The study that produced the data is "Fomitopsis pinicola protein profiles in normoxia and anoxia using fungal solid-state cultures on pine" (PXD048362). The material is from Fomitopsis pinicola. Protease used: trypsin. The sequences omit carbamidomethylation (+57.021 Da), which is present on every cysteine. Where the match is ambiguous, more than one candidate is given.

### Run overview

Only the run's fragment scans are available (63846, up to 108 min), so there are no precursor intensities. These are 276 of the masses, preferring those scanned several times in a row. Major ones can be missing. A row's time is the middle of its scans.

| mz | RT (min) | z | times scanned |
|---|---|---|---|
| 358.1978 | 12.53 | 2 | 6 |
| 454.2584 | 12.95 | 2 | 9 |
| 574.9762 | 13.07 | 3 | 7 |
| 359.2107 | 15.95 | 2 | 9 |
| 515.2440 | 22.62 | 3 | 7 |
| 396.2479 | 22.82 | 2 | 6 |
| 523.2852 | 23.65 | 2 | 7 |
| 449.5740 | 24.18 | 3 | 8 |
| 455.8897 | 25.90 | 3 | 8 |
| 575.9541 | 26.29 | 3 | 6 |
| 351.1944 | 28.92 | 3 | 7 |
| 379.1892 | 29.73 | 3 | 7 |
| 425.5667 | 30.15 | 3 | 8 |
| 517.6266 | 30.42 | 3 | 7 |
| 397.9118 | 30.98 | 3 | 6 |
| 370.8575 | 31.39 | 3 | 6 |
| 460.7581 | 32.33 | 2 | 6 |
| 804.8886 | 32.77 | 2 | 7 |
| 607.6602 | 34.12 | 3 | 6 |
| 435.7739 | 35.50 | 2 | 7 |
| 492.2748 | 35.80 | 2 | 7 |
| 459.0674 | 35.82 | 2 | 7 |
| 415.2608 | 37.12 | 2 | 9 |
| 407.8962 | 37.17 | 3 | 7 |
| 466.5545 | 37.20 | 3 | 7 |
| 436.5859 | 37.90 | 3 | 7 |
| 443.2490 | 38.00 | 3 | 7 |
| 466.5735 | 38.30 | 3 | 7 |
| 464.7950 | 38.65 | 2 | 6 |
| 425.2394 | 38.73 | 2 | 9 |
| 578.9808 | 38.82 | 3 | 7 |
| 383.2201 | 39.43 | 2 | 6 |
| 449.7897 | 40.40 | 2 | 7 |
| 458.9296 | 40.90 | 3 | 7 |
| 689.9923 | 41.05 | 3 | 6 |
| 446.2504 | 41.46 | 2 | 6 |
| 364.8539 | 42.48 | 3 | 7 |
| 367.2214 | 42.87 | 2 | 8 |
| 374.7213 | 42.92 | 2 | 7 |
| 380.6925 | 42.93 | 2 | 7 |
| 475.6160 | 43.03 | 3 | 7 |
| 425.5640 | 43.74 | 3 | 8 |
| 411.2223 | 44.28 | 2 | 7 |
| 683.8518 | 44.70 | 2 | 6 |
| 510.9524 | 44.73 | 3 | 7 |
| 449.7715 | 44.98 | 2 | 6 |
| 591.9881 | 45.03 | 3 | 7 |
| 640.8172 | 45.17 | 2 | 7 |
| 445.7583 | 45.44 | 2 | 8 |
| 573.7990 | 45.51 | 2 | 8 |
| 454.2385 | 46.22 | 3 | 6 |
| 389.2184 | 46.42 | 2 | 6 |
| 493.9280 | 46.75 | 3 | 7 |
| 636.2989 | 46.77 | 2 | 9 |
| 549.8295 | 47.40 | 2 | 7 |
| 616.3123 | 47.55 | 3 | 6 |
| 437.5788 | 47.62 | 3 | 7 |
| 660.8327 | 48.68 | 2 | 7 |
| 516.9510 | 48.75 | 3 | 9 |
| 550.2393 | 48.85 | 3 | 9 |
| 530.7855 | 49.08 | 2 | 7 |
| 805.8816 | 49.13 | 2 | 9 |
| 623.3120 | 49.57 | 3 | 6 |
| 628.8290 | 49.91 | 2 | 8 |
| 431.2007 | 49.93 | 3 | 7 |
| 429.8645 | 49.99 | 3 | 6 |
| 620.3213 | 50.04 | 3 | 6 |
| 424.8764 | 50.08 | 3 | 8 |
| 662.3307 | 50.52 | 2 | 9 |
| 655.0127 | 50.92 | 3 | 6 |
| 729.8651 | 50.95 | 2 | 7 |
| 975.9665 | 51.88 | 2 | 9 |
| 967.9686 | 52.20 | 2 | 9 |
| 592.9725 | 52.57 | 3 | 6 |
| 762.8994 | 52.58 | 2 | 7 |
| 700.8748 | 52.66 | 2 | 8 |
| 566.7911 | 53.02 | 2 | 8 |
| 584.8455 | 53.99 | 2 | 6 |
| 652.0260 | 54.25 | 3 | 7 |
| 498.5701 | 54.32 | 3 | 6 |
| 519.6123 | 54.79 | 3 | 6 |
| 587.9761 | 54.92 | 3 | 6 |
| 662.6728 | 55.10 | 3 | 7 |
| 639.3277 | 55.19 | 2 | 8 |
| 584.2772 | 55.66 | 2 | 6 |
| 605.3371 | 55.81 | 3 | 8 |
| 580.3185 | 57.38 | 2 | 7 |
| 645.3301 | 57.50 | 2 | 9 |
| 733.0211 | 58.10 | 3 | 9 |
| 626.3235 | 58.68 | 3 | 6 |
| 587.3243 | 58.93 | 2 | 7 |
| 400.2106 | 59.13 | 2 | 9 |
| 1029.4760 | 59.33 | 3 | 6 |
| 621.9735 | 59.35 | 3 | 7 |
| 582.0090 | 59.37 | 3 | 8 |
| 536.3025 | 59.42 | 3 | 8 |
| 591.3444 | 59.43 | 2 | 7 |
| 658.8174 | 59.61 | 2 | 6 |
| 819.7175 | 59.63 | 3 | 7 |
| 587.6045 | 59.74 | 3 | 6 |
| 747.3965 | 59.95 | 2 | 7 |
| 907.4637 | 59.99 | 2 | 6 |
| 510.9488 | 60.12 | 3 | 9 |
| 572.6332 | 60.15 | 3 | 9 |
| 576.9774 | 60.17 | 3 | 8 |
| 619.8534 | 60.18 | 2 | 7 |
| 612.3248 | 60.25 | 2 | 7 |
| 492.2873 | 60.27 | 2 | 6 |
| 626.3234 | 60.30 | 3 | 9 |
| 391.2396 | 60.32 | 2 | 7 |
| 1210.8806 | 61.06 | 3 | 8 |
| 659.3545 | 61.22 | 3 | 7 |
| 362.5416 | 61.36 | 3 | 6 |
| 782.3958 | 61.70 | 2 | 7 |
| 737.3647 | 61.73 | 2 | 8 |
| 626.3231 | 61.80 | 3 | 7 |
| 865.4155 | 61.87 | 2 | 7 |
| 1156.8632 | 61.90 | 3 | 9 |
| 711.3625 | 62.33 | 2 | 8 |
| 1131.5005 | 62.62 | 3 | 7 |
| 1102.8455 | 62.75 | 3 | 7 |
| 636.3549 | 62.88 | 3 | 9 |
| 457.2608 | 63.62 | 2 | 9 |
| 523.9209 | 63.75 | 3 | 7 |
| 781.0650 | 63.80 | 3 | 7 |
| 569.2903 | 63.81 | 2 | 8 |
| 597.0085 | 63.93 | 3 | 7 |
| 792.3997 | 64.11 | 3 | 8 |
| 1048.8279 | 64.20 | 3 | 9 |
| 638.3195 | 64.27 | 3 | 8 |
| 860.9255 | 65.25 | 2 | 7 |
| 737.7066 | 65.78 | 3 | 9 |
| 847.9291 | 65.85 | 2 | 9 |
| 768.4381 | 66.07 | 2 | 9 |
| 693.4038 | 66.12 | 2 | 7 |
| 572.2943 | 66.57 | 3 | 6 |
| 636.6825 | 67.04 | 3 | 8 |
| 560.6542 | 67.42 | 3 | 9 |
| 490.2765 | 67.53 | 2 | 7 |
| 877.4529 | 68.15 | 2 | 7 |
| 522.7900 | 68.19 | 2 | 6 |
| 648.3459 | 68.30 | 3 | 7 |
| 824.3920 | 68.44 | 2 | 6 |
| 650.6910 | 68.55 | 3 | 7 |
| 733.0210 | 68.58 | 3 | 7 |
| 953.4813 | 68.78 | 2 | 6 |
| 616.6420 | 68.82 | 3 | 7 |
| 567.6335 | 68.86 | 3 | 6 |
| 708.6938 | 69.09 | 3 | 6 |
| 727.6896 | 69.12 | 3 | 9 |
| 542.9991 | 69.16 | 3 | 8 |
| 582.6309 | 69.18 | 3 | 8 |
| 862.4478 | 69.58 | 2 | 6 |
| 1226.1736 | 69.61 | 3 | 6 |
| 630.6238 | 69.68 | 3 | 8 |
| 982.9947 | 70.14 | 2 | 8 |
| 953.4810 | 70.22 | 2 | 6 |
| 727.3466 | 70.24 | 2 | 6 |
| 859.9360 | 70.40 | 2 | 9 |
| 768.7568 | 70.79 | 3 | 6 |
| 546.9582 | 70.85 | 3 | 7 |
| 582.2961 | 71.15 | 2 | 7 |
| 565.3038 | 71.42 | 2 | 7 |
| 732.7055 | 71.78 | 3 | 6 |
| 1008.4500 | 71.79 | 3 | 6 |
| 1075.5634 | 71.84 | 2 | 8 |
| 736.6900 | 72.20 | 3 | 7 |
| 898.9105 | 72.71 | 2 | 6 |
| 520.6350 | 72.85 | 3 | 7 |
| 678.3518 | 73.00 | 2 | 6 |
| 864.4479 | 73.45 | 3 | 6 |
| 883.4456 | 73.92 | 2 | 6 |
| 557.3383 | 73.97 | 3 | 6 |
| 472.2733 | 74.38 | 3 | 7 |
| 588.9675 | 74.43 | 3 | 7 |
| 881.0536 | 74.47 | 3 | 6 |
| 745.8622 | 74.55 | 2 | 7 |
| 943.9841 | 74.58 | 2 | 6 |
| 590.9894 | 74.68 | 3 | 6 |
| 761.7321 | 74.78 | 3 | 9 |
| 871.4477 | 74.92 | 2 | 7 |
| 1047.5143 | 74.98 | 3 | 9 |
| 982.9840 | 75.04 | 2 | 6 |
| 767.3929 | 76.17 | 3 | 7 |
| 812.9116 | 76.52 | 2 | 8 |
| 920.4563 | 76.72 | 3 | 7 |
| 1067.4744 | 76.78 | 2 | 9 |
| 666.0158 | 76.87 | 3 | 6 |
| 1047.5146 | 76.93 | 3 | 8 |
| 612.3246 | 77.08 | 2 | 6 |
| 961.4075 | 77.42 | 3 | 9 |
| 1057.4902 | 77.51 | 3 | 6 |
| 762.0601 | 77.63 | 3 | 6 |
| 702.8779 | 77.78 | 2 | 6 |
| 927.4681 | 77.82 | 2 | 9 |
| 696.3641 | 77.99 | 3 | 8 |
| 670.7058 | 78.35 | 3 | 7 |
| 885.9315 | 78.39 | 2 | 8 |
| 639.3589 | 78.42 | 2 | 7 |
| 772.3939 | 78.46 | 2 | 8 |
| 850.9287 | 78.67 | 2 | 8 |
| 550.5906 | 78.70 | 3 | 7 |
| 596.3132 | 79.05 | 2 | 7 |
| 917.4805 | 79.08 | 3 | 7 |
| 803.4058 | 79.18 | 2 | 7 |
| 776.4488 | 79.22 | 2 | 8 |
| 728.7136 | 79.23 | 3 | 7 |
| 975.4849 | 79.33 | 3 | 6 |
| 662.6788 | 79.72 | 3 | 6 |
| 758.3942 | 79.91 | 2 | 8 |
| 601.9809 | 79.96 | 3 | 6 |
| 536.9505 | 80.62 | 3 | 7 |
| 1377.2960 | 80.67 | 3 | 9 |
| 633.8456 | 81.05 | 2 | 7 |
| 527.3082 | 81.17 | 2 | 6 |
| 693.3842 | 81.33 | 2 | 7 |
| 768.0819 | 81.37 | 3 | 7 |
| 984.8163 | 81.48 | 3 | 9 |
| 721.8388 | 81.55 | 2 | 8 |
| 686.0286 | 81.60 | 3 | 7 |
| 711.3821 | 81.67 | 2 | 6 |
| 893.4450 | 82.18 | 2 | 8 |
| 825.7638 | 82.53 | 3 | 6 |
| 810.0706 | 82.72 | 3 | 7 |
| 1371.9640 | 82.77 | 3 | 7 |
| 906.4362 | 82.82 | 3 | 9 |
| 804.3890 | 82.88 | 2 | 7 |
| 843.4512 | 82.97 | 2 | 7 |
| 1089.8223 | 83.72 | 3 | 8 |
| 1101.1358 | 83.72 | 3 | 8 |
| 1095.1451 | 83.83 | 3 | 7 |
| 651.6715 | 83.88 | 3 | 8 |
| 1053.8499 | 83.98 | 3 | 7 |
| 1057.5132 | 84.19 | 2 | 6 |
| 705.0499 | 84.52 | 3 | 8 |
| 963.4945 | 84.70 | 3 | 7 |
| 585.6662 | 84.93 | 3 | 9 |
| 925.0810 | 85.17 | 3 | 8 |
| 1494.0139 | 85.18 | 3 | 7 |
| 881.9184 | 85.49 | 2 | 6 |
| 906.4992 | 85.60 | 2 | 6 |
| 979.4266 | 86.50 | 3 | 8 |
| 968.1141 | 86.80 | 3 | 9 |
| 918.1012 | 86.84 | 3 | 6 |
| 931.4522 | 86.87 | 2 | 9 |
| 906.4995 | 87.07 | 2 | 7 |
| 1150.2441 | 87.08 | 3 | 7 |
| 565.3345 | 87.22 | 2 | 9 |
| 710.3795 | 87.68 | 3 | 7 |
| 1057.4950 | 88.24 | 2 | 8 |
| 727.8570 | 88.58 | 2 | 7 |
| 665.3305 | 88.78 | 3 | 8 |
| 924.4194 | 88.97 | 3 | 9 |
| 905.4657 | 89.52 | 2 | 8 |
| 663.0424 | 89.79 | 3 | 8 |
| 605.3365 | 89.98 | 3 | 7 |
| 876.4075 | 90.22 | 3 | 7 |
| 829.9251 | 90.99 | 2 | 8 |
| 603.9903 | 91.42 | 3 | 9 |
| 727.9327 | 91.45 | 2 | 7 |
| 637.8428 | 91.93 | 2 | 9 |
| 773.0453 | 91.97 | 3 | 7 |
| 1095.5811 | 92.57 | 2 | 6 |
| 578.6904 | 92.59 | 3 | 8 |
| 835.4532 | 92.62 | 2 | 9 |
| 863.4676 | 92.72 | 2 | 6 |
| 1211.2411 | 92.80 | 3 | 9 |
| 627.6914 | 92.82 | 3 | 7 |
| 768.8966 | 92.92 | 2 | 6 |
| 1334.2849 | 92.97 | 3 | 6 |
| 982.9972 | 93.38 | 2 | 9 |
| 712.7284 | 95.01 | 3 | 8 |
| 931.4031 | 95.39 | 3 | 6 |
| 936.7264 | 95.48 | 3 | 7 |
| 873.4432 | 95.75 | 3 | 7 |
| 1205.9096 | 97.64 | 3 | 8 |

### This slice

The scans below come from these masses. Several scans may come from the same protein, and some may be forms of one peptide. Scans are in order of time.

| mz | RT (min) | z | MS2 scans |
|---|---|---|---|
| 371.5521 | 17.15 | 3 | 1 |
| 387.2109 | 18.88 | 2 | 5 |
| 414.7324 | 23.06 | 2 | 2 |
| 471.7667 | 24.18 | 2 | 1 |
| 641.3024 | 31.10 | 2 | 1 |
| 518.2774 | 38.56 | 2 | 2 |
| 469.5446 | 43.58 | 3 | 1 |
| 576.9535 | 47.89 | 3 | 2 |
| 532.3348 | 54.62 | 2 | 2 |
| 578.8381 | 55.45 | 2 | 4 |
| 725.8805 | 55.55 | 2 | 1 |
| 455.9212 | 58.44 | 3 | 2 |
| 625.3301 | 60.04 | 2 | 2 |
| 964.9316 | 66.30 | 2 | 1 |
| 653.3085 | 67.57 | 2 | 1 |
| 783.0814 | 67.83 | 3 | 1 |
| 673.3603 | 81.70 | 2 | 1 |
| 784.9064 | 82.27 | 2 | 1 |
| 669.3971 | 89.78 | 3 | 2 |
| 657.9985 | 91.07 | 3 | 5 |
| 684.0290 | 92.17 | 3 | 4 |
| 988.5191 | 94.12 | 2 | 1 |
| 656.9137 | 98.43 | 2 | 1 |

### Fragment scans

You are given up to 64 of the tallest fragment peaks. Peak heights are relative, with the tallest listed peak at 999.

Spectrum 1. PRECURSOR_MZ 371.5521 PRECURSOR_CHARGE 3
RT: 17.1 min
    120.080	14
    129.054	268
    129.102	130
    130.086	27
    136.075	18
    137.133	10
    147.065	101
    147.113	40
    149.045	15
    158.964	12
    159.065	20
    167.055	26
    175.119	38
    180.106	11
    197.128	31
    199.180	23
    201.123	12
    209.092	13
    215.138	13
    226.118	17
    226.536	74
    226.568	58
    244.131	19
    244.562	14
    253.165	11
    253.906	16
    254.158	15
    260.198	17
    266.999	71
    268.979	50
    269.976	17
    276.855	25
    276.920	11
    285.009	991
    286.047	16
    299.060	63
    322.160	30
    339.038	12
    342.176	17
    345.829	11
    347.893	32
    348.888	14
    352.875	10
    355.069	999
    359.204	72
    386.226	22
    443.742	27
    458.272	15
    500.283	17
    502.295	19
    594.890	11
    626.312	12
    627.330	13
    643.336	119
What each peak is: 175.119 (y1+ +R), 359.204 (y3+ +PS), 180.106 (y3++), 458.272 (y4+ +V), 386.226 (y7++ +KGQ), 443.742 (y8++ +D), 500.283 (y9++ +L), 342.176 (y3-NH3+), 199.180 (a2+)
Top hit: ILDKGQVPSR (90%)
Protein: Uncharacterized protein (FOMPIDRAFT_97285, S8ECV4, Fomitopsis schrenkii)

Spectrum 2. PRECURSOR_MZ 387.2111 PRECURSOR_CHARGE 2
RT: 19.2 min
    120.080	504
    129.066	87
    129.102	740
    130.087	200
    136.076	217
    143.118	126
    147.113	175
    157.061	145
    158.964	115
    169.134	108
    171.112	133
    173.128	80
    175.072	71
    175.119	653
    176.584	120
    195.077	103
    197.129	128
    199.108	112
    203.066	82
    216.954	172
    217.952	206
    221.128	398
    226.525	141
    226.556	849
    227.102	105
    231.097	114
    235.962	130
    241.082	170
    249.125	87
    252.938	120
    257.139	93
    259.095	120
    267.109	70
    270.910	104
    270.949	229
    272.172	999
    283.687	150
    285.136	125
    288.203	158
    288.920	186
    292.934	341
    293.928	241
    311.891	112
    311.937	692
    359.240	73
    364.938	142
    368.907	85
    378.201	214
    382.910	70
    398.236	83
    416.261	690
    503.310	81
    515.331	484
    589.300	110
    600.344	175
What each peak is: 175.119 (y1+ +R), 288.203 (y2+ +L), 359.240 (y3+ +A), 416.261 (y4+ +G), 515.331 (y5+ +V), 259.095 (b2+ +EE), 241.082 (b2-H2O+), 231.097 (a2+)
Top hit: EEVGALR (98%)
Protein: Uncharacterized protein (FOMPIDRAFT_97285, S8ECV4, Fomitopsis schrenkii)

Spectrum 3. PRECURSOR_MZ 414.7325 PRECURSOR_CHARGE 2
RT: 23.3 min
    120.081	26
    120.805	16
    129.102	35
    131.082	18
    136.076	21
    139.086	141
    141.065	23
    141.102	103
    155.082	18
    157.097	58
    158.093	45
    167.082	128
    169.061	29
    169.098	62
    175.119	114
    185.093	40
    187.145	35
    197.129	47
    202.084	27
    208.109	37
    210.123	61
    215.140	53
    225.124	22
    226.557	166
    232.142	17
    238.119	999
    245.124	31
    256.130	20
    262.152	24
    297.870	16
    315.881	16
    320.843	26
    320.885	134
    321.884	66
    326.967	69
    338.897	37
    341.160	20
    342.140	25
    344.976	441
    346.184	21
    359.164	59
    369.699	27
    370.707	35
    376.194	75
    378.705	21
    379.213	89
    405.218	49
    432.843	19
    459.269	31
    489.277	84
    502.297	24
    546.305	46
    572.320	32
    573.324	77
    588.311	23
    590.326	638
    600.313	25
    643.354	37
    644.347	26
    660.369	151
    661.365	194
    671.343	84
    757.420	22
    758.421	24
What each peak is: 175.119 (y1+ +R), 502.297 (y4+ +DVL), 660.369 (y6+ +SA), 757.420 (y7+ +P), 379.213 (y7++), 169.098 (b2+ +AP), 256.130 (b3+ +S), 158.093 (y1-NH3+), 643.354 (y6-NH3+), 370.707 (y7-NH3++), 238.119 (b3-H2O+), 141.102 (a2+)
Top hit: APSADVLR (98%)
Protein: Uncharacterized protein (FOMPIDRAFT_97285, S8ECV4, Fomitopsis schrenkii)

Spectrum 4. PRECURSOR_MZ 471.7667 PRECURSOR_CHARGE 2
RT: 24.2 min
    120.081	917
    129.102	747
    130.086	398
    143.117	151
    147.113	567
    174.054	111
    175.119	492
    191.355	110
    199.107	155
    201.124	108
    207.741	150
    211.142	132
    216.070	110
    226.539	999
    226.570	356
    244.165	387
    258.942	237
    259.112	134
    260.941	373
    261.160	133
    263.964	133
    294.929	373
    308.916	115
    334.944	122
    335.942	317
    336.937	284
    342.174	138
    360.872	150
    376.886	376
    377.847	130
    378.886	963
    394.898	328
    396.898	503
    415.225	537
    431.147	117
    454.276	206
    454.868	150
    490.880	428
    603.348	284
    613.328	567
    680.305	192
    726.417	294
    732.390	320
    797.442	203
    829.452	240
What each peak is: 147.113 (y1+ +K), 261.160 (y2+ +N), 603.348 (y6+), 732.390 (y7+ +E), 415.225 (y8++ +P), 211.142 (b2+ +LP), 129.102 (y1-H2O+), 130.086 (y1-NH3+)
Top hit: LPETLAGNK (95%)
Protein: Uncharacterized protein (FOMPIDRAFT_97285, S8ECV4, Fomitopsis schrenkii)

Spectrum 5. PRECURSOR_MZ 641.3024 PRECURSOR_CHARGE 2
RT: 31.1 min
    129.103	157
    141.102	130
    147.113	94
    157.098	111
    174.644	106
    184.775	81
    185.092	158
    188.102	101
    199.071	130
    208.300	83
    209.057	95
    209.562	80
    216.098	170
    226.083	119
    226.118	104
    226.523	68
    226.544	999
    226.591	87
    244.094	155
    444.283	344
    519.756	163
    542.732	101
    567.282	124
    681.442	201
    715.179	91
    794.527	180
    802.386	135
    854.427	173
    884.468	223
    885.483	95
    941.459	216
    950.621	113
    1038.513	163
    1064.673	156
What each peak is: 147.113 (y1+ +K), 567.282 (y5+), 854.427 (y8+ +SSL), 941.459 (y9+ +S), 1038.513 (y10+ +P), 519.756 (y10++), 244.094 (b2+ +EN), 129.103 (y1-H2O+), 226.083 (b2-H2O+), 216.098 (a2+)
Top hit: ENPSSSLYDAAK (90%)
Protein: CBS domain-containing protein (FOMPIDRAFT_1113854, S8G1U0, Fomitopsis schrenkii)

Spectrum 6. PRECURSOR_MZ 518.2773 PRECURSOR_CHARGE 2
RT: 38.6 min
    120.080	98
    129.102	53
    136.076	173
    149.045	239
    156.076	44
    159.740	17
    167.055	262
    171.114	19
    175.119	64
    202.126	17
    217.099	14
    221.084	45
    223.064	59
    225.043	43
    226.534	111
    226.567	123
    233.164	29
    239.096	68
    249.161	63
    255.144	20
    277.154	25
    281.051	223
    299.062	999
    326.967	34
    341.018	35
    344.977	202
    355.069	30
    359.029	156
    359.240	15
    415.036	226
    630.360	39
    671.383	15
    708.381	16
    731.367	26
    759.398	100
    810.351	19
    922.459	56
What each peak is: 175.119 (y1+ +R), 630.360 (y5+), 759.398 (y6+ +E), 922.459 (y7+ +Y), 277.154 (b2+ +IY), 249.161 (a2+), 136.076 (Y immonium)
Top hit: IYELVNER (90%)
Protein: Uncharacterized protein (FOMPIDRAFT_97285, S8ECV4, Fomitopsis schrenkii)

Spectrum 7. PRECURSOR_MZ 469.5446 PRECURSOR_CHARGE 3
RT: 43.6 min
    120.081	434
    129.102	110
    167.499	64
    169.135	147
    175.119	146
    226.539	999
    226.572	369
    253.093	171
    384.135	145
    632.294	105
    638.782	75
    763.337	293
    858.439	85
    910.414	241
What each peak is: 175.119 (y1+ +R), 632.294 (y5+), 763.337 (y6+ +M), 910.414 (y7+ +F), 384.135 (MDH internal), 120.081 (F immonium)
Top hit: LMDHFMEDNVR (90%)
Protein: Uncharacterized protein (FOMPIDRAFT_97285, S8ECV4, Fomitopsis schrenkii)

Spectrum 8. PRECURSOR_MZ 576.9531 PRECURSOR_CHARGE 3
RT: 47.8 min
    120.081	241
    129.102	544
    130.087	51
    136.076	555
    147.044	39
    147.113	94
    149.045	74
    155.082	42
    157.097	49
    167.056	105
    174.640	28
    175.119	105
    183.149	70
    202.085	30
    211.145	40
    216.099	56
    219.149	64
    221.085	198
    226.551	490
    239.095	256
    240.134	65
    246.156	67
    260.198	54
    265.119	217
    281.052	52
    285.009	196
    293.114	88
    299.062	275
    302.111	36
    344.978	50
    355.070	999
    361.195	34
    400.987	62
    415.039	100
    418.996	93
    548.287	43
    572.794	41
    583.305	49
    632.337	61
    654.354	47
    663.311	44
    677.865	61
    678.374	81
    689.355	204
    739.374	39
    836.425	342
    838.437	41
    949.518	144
What each peak is: 175.119 (y1+ +R), 246.156 (y2+ +A), 632.337 (y6+), 689.355 (y7+ +G), 836.425 (y8+ +F), 949.518 (y9+ +L), 654.354 (y12++ +TEK), 293.114 (b2+ +YE), 265.119 (a2+), 120.081 (F immonium), 136.076 (Y immonium)
Top hit: YEETEKLFGGSIEAR (50%); or YEETEKIFGGSIEAR (50%)
Leucine and isoleucine cannot be told apart here.
Protein: Uncharacterized protein (FOMPIDRAFT_97285, S8ECV4, Fomitopsis schrenkii)

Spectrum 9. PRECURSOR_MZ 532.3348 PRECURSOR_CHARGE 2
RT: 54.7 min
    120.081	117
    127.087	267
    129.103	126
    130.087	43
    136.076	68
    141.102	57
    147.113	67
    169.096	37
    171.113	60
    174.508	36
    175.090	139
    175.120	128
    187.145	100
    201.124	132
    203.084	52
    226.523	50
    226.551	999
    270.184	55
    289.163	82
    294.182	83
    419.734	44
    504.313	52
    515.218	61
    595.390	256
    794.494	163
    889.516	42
What each peak is: 175.120 (y1+ +R), 595.390 (y5+), 794.494 (y7+ +AQ), 171.113 (b2+ +LG), 270.184 (b3+ +V)
Top hit: LGVAQPPLLR (90%)
Protein: CBS domain-containing protein (FOMPIDRAFT_1113854, S8G1U0, Fomitopsis schrenkii)

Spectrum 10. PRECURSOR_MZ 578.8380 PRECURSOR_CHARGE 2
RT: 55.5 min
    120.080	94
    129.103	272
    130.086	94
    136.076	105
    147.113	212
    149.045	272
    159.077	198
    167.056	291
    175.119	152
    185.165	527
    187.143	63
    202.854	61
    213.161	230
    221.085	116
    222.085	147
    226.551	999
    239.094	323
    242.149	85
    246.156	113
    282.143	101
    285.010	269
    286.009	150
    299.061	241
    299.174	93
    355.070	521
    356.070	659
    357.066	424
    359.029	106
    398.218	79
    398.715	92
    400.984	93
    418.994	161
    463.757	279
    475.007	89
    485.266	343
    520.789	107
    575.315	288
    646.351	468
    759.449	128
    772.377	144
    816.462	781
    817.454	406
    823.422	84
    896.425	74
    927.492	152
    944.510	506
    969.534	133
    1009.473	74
What each peak is: 175.119 (y1+ +R), 246.156 (y2+ +A), 575.315 (y5+ +SLE), 646.351 (y6+ +A), 759.449 (y7+ +L), 816.462 (y8+ +G), 944.510 (y9+ +Q), 213.161 (b2+ +VL), 927.492 (y9-NH3+), 463.757 (y9-H2O++), 520.789 (y10-NH3++), 185.165 (a2+), 242.149 (GLA internal), 299.174 (LQG internal)
Top hit: VLQGLASLEAR (99%)
Protein: Uncharacterized protein (FOMPIDRAFT_97285, S8ECV4, Fomitopsis schrenkii)

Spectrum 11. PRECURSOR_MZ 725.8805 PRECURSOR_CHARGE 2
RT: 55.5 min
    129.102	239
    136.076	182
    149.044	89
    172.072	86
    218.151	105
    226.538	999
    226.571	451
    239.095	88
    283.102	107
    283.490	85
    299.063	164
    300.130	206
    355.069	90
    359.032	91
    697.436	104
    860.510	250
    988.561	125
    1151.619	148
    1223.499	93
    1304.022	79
What each peak is: 218.151 (y2+ +AK), 860.510 (y8+), 988.561 (y9+ +Q), 1151.619 (y10+ +Y), 172.072 (b2+ +NG), 300.130 (b3+ +Q), 129.102 (y1-H2O+), 283.102 (b3-NH3+), 136.076 (Y immonium)
Top hit: NGQYQSLDLTIAK (90%)
Protein: CBS domain-containing protein (FOMPIDRAFT_1113854, S8G1U0, Fomitopsis schrenkii)

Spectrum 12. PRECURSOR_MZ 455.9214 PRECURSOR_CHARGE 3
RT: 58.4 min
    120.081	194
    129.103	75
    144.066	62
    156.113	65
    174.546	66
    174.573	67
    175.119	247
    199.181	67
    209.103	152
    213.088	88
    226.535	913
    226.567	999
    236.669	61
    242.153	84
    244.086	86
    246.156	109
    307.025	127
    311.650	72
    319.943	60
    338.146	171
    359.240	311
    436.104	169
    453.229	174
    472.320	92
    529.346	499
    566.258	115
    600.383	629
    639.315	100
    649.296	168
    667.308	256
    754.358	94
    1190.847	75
What each peak is: 175.119 (y1+ +R), 246.156 (y2+ +A), 359.240 (y3+ +L), 472.320 (y4+ +L), 236.669 (y4++), 529.346 (y5+ +G), 600.383 (y6+ +A), 209.103 (b2+ +AH), 338.146 (b3+ +E), 566.258 (b5+ +ID), 667.308 (b6+ +T), 649.296 (b6-H2O+), 639.315 (a6+)
Top hit: AHEIDTVAGLLAR (99%)
Protein: Uncharacterized protein (FOMPIDRAFT_97285, S8ECV4, Fomitopsis schrenkii)

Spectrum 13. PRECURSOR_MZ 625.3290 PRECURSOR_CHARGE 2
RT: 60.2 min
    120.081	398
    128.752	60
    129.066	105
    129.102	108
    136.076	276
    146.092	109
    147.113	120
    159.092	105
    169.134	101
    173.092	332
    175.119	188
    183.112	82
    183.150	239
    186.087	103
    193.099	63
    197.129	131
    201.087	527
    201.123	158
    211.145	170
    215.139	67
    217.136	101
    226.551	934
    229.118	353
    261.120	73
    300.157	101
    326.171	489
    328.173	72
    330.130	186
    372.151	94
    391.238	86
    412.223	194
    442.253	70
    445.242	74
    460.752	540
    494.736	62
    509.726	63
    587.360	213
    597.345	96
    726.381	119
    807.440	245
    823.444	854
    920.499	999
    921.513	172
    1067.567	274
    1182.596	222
What each peak is: 147.113 (y1+ +K), 391.238 (y3+ +MI), 587.360 (y5+ +PV), 807.440 (y7+ +GY), 201.087 (b2+ +AE), 330.130 (b3+ +E), 129.102 (y1-H2O+), 173.092 (a2+), 136.076 (Y immonium)
Top hit: AEEIGYPVMIK (99%)
Protein: Uncharacterized protein (FOMPIDRAFT_97285, S8ECV4, Fomitopsis schrenkii)
Probable second peptide in the scan: LDAGQPLDFPPETAHIR (3+, m/z 626.32): 175.119 (y1+), 229.118 (b2+), 300.157 (b3+), 597.345 (y5+), 823.444 (y7+), 920.499 (y8+), 1067.567 (y9+), 1182.596 (y10+)

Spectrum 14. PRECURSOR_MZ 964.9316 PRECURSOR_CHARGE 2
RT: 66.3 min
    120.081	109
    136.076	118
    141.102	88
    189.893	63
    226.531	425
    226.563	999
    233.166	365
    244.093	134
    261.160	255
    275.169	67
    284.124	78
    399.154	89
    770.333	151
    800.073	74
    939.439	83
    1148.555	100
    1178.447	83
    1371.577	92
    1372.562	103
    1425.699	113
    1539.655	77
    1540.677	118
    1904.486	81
What each peak is: 275.169 (y2+ +QK), 939.439 (y7+), 1371.577 (y11+), 1539.655 (y13+ +PA), 770.333 (y13++), 261.160 (b2+ +IF), 233.166 (a2+), 284.124 (PAD internal), 399.154 (PADD internal), 120.081 (F immonium), 136.076 (Y immonium)
Top hit: IFEPADDTTEDAWYQK (90%)
Protein: Uncharacterized protein (FOMPIDRAFT_97285, S8ECV4, Fomitopsis schrenkii)

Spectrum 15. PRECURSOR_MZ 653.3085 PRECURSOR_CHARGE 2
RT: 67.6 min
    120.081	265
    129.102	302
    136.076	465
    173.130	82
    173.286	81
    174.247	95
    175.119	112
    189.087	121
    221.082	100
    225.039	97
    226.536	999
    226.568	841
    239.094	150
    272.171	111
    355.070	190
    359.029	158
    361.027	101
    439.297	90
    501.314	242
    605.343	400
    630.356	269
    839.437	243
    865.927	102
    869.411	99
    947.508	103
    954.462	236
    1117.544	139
What each peak is: 175.119 (y1+ +R), 605.343 (y5+), 839.437 (y7+ +SF), 954.462 (y8+ +D), 1117.544 (y9+ +Y), 189.087 (b2+ +TS), 120.081 (F immonium), 136.076 (Y immonium)
Top hit: TSYDSFPVSFR (99%)
Protein: CBS domain-containing protein (FOMPIDRAFT_1113854, S8G1U0, Fomitopsis schrenkii)

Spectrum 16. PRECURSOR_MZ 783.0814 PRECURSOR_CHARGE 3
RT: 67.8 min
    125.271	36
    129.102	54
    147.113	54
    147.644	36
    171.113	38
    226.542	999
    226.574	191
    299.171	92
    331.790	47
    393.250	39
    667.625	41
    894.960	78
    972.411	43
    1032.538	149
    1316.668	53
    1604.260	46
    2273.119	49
What each peak is: 147.113 (y1+ +K), 393.250 (y3+ +FV), 1032.538 (y10+), 894.960 (y18++), 171.113 (b2+ +VA), 299.171 (b3+ +Q), 129.102 (y1-H2O+)
Top hit: VAQFIGGNTLDKAPSGPVSDFVK (90%)
Protein: Uncharacterized protein (FOMPIDRAFT_97285, S8ECV4, Fomitopsis schrenkii)

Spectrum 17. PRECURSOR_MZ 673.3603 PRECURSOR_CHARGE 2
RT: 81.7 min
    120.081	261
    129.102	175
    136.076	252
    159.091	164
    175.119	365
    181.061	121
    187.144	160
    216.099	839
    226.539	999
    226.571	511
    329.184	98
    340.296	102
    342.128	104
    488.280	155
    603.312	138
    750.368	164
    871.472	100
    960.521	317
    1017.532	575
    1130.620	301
What each peak is: 175.119 (y1+ +R), 488.280 (y4+ +VVD), 603.312 (y5+ +D), 750.368 (y6+ +F), 960.521 (y8+ +PL), 1017.532 (y9+ +G), 1130.620 (y10+ +L), 216.099 (b2+ +SQ), 329.184 (b3+ +L), 120.081 (F immonium)
Top hit: SQLGPLFDVVDR (99%)
Protein: Uncharacterized protein (FOMPIDRAFT_97285, S8ECV4, Fomitopsis schrenkii)

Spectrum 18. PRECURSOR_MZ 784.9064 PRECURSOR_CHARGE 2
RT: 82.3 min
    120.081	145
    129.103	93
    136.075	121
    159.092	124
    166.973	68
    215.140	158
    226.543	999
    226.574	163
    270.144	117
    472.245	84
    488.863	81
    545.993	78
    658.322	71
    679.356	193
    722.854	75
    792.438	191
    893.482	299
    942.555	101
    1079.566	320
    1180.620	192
What each peak is: 679.356 (y6+), 792.438 (y7+ +L), 893.482 (y8+ +T), 1079.566 (y9+ +W), 1180.620 (y10+ +T), 270.144 (b3-H2O+), 472.245 (b5-H2O+), 658.322 (b6-H2O+), 215.140 (LT internal), 136.075 (Y immonium), 159.092 (W immonium)
Top hit: SSLTTWTLYLNGGR (90%)
Protein: Uncharacterized protein (FOMPIDRAFT_97285, S8ECV4, Fomitopsis schrenkii)

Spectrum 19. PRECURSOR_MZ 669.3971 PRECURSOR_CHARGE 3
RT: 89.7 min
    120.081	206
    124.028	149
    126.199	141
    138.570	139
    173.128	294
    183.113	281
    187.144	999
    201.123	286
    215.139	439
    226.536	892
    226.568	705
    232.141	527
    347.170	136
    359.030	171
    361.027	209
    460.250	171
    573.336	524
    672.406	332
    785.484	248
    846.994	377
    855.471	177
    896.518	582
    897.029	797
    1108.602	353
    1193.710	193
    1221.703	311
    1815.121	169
What each peak is: 232.141 (y2+ +GR), 347.170 (y3+ +D), 460.250 (y4+ +L), 573.336 (y5+ +L), 672.406 (y6+ +V), 785.484 (y7+ +L), 846.994 (y17++), 896.518 (y18++ +V), 215.139 (b2+ +TL), 1108.602 (b12+), 1221.703 (b13+ +L), 187.144 (a2+)
Top hit: TLVGARPLADGGLLVLLDGR (90%)
Protein: Uncharacterized protein (FOMPIDRAFT_97285, S8ECV4, Fomitopsis schrenkii)

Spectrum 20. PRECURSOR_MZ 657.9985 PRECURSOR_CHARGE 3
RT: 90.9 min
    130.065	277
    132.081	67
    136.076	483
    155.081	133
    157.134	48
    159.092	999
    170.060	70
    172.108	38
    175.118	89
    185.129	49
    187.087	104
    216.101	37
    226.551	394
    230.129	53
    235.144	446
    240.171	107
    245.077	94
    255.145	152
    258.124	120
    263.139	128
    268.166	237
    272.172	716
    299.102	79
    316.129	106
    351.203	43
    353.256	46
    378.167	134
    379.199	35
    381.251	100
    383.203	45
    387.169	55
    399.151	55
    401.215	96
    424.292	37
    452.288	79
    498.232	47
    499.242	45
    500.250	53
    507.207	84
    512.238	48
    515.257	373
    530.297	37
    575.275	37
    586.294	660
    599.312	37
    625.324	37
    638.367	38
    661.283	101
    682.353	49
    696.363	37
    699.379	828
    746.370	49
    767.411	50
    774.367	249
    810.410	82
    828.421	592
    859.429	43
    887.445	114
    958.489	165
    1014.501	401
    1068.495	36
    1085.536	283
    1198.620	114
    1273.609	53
What each peak is: 175.118 (y1+ +R), 272.172 (y2+ +P), 401.215 (y3+ +E), 515.257 (y4+ +N), 586.294 (y5+ +A), 699.379 (y6+ +L), 828.421 (y7+ +E), 1014.501 (y8+ +W), 1085.536 (y9+ +A), 1198.620 (y10+ +L), 263.139 (b2+ +YV), 378.167 (b3+ +D), 507.207 (b4+ +E), 661.283 (b6+ +PG), 774.367 (b7+ +I), 887.445 (b8+ +L), 958.489 (b9+ +A), 1273.609 (b11+ +WE), 255.145 (y2-NH3+), 383.203 (y3-H2O+), 498.232 (y4-NH3+), 682.353 (y6-NH3+), 810.410 (y7-H2O+), 499.242 (y8-NH3++), 235.144 (a2+), 746.370 (a7+), 155.081 (PG internal), 157.134 (LA-CO internal), 185.129 (LA internal), 230.129 (AW-CO internal), 245.077 (DE internal), 258.124 (AW internal), 268.166 (PGI internal), 316.129 (WE internal), 381.251 (PGIL internal), 387.169 (AWE internal), 399.151 (DEPG internal), 452.288 (PGILA internal), 500.250 (LAWE internal), 638.367 (PGILAW internal), 136.076 (Y immonium), 159.092 (W immonium)
Top hit: YVDEPGILAWELANEPR (99%)
Protein: mannan endo-1,4-beta-mannosidase (FOMPIDRAFT_126283, S8G3S2, Fomitopsis schrenkii)

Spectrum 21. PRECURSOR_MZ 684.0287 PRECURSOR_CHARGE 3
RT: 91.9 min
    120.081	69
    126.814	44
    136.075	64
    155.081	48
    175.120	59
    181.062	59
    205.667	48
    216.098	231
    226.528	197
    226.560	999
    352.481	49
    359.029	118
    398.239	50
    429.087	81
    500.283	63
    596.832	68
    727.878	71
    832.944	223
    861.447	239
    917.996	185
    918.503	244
What each peak is: 175.120 (y1+ +R), 596.832 (y10++), 727.878 (y12++ +FD), 832.944 (y14++ +PL), 861.447 (y15++ +G), 917.996 (y16++ +L), 216.098 (b2+ +SQ), 120.081 (F immonium), 136.075 (Y immonium), 918.503 (y16++ isotope)
Top hit: SQLGPLFDVVDRYSQGLR (90%)
Protein: Uncharacterized protein (FOMPIDRAFT_97285, S8ECV4, Fomitopsis schrenkii)

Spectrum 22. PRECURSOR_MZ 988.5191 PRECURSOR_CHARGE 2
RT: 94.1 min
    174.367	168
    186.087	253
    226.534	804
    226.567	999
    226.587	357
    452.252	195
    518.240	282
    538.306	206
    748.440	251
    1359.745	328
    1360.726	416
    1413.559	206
What each peak is: 538.306 (y4+), 748.440 (y6+ +PI), 1359.745 (y13+), 186.087 (b2+ +NA), 518.240 (b5+ +FNA), 452.252 (PGSPI internal)
Top hit: NAFNAVAGEIPGSPIFIMK (90%)
Protein: Uncharacterized protein (FOMPIDRAFT_97285, S8ECV4, Fomitopsis schrenkii)

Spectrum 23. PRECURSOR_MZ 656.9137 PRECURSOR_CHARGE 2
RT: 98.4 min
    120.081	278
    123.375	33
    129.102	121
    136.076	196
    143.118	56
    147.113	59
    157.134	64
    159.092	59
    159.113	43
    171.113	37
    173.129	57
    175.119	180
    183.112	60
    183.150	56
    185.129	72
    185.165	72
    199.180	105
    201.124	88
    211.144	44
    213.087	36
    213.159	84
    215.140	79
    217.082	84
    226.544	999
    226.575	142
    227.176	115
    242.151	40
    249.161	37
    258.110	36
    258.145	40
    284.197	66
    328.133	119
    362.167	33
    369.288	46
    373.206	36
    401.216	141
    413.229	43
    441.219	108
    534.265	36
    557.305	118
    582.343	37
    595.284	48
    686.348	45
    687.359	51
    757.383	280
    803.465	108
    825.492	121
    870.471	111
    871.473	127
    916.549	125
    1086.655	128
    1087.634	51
What each peak is: 175.119 (y1+ +R), 803.465 (y7+), 916.549 (y8+ +I), 1086.655 (y10+ +GI), 227.176 (b2+ +LL), 284.197 (b3+ +G), 199.180 (a2+)
Top hit: LLGIITLSDVLR (90%)
Protein: CBS domain-containing protein (FOMPIDRAFT_1113854, S8G1U0, Fomitopsis schrenkii)

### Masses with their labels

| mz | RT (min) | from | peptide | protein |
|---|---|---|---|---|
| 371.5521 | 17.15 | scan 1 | ILDKGQVPSR | Uncharacterized protein (S8ECV4) |
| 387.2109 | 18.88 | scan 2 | EEVGALR | Uncharacterized protein (S8ECV4) |
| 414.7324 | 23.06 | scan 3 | APSADVLR | Uncharacterized protein (S8ECV4) |
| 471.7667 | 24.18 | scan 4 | LPETLAGNK | Uncharacterized protein (S8ECV4) |
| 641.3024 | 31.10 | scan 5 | ENPSSSLYDAAK | CBS domain-containing protein (S8G1U0) |
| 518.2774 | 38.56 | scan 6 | IYELVNER | Uncharacterized protein (S8ECV4) |
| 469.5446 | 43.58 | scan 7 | LMDHFMEDNVR | Uncharacterized protein (S8ECV4) |
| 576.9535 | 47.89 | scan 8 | YEETEKLFGGSIEAR (I or L uncertain) | Uncharacterized protein (S8ECV4) |
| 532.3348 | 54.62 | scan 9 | LGVAQPPLLR | CBS domain-containing protein (S8G1U0) |
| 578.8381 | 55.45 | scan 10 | VLQGLASLEAR | Uncharacterized protein (S8ECV4) |
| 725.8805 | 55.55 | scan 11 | NGQYQSLDLTIAK | CBS domain-containing protein (S8G1U0) |
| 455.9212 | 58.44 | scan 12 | AHEIDTVAGLLAR | Uncharacterized protein (S8ECV4) |
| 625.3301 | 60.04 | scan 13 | AEEIGYPVMIK | Uncharacterized protein (S8ECV4) |
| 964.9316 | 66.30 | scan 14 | IFEPADDTTEDAWYQK | Uncharacterized protein (S8ECV4) |
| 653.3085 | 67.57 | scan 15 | TSYDSFPVSFR | CBS domain-containing protein (S8G1U0) |
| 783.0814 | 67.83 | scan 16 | VAQFIGGNTLDKAPSGPVSDFVK | Uncharacterized protein (S8ECV4) |
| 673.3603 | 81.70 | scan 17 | SQLGPLFDVVDR | Uncharacterized protein (S8ECV4) |
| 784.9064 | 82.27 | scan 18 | SSLTTWTLYLNGGR | Uncharacterized protein (S8ECV4) |
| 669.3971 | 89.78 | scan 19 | TLVGARPLADGGLLVLLDGR | Uncharacterized protein (S8ECV4) |
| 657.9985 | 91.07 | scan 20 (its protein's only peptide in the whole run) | YVDEPGILAWELANEPR | mannan endo-1,4-beta-mannosidase (S8G3S2) (rests on one peptide) |
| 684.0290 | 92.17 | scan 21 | SQLGPLFDVVDRYSQGLR | Uncharacterized protein (S8ECV4) |
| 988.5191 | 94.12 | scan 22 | NAFNAVAGEIPGSPIFIMK | Uncharacterized protein (S8ECV4) |
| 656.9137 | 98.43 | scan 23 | LLGIITLSDVLR | CBS domain-containing protein (S8G1U0) |

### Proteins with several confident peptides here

- Scans 1, 2, 3, 4, 6, 7, 8, 10, 12, 13, 14, 16, 17, 18, 19, 21 and 22: 17 peptides of Uncharacterized protein (FOMPIDRAFT_97285, S8ECV4, Fomitopsis schrenkii). These scans cover residues 9-31, 139-147, 219-229, 250-268, 580-589, 614-647, 655-661, 863-873, 882-927, 983-993, 1043-1050 and 1208-1231 of its 2233 residues.
- Scans 5, 9, 11, 15 and 23: 5 peptides of CBS domain-containing protein (FOMPIDRAFT_1113854, S8G1U0, Fomitopsis schrenkii). These scans cover residues 48-58, 132-153, 282-294 and 340-351 of its 430 residues.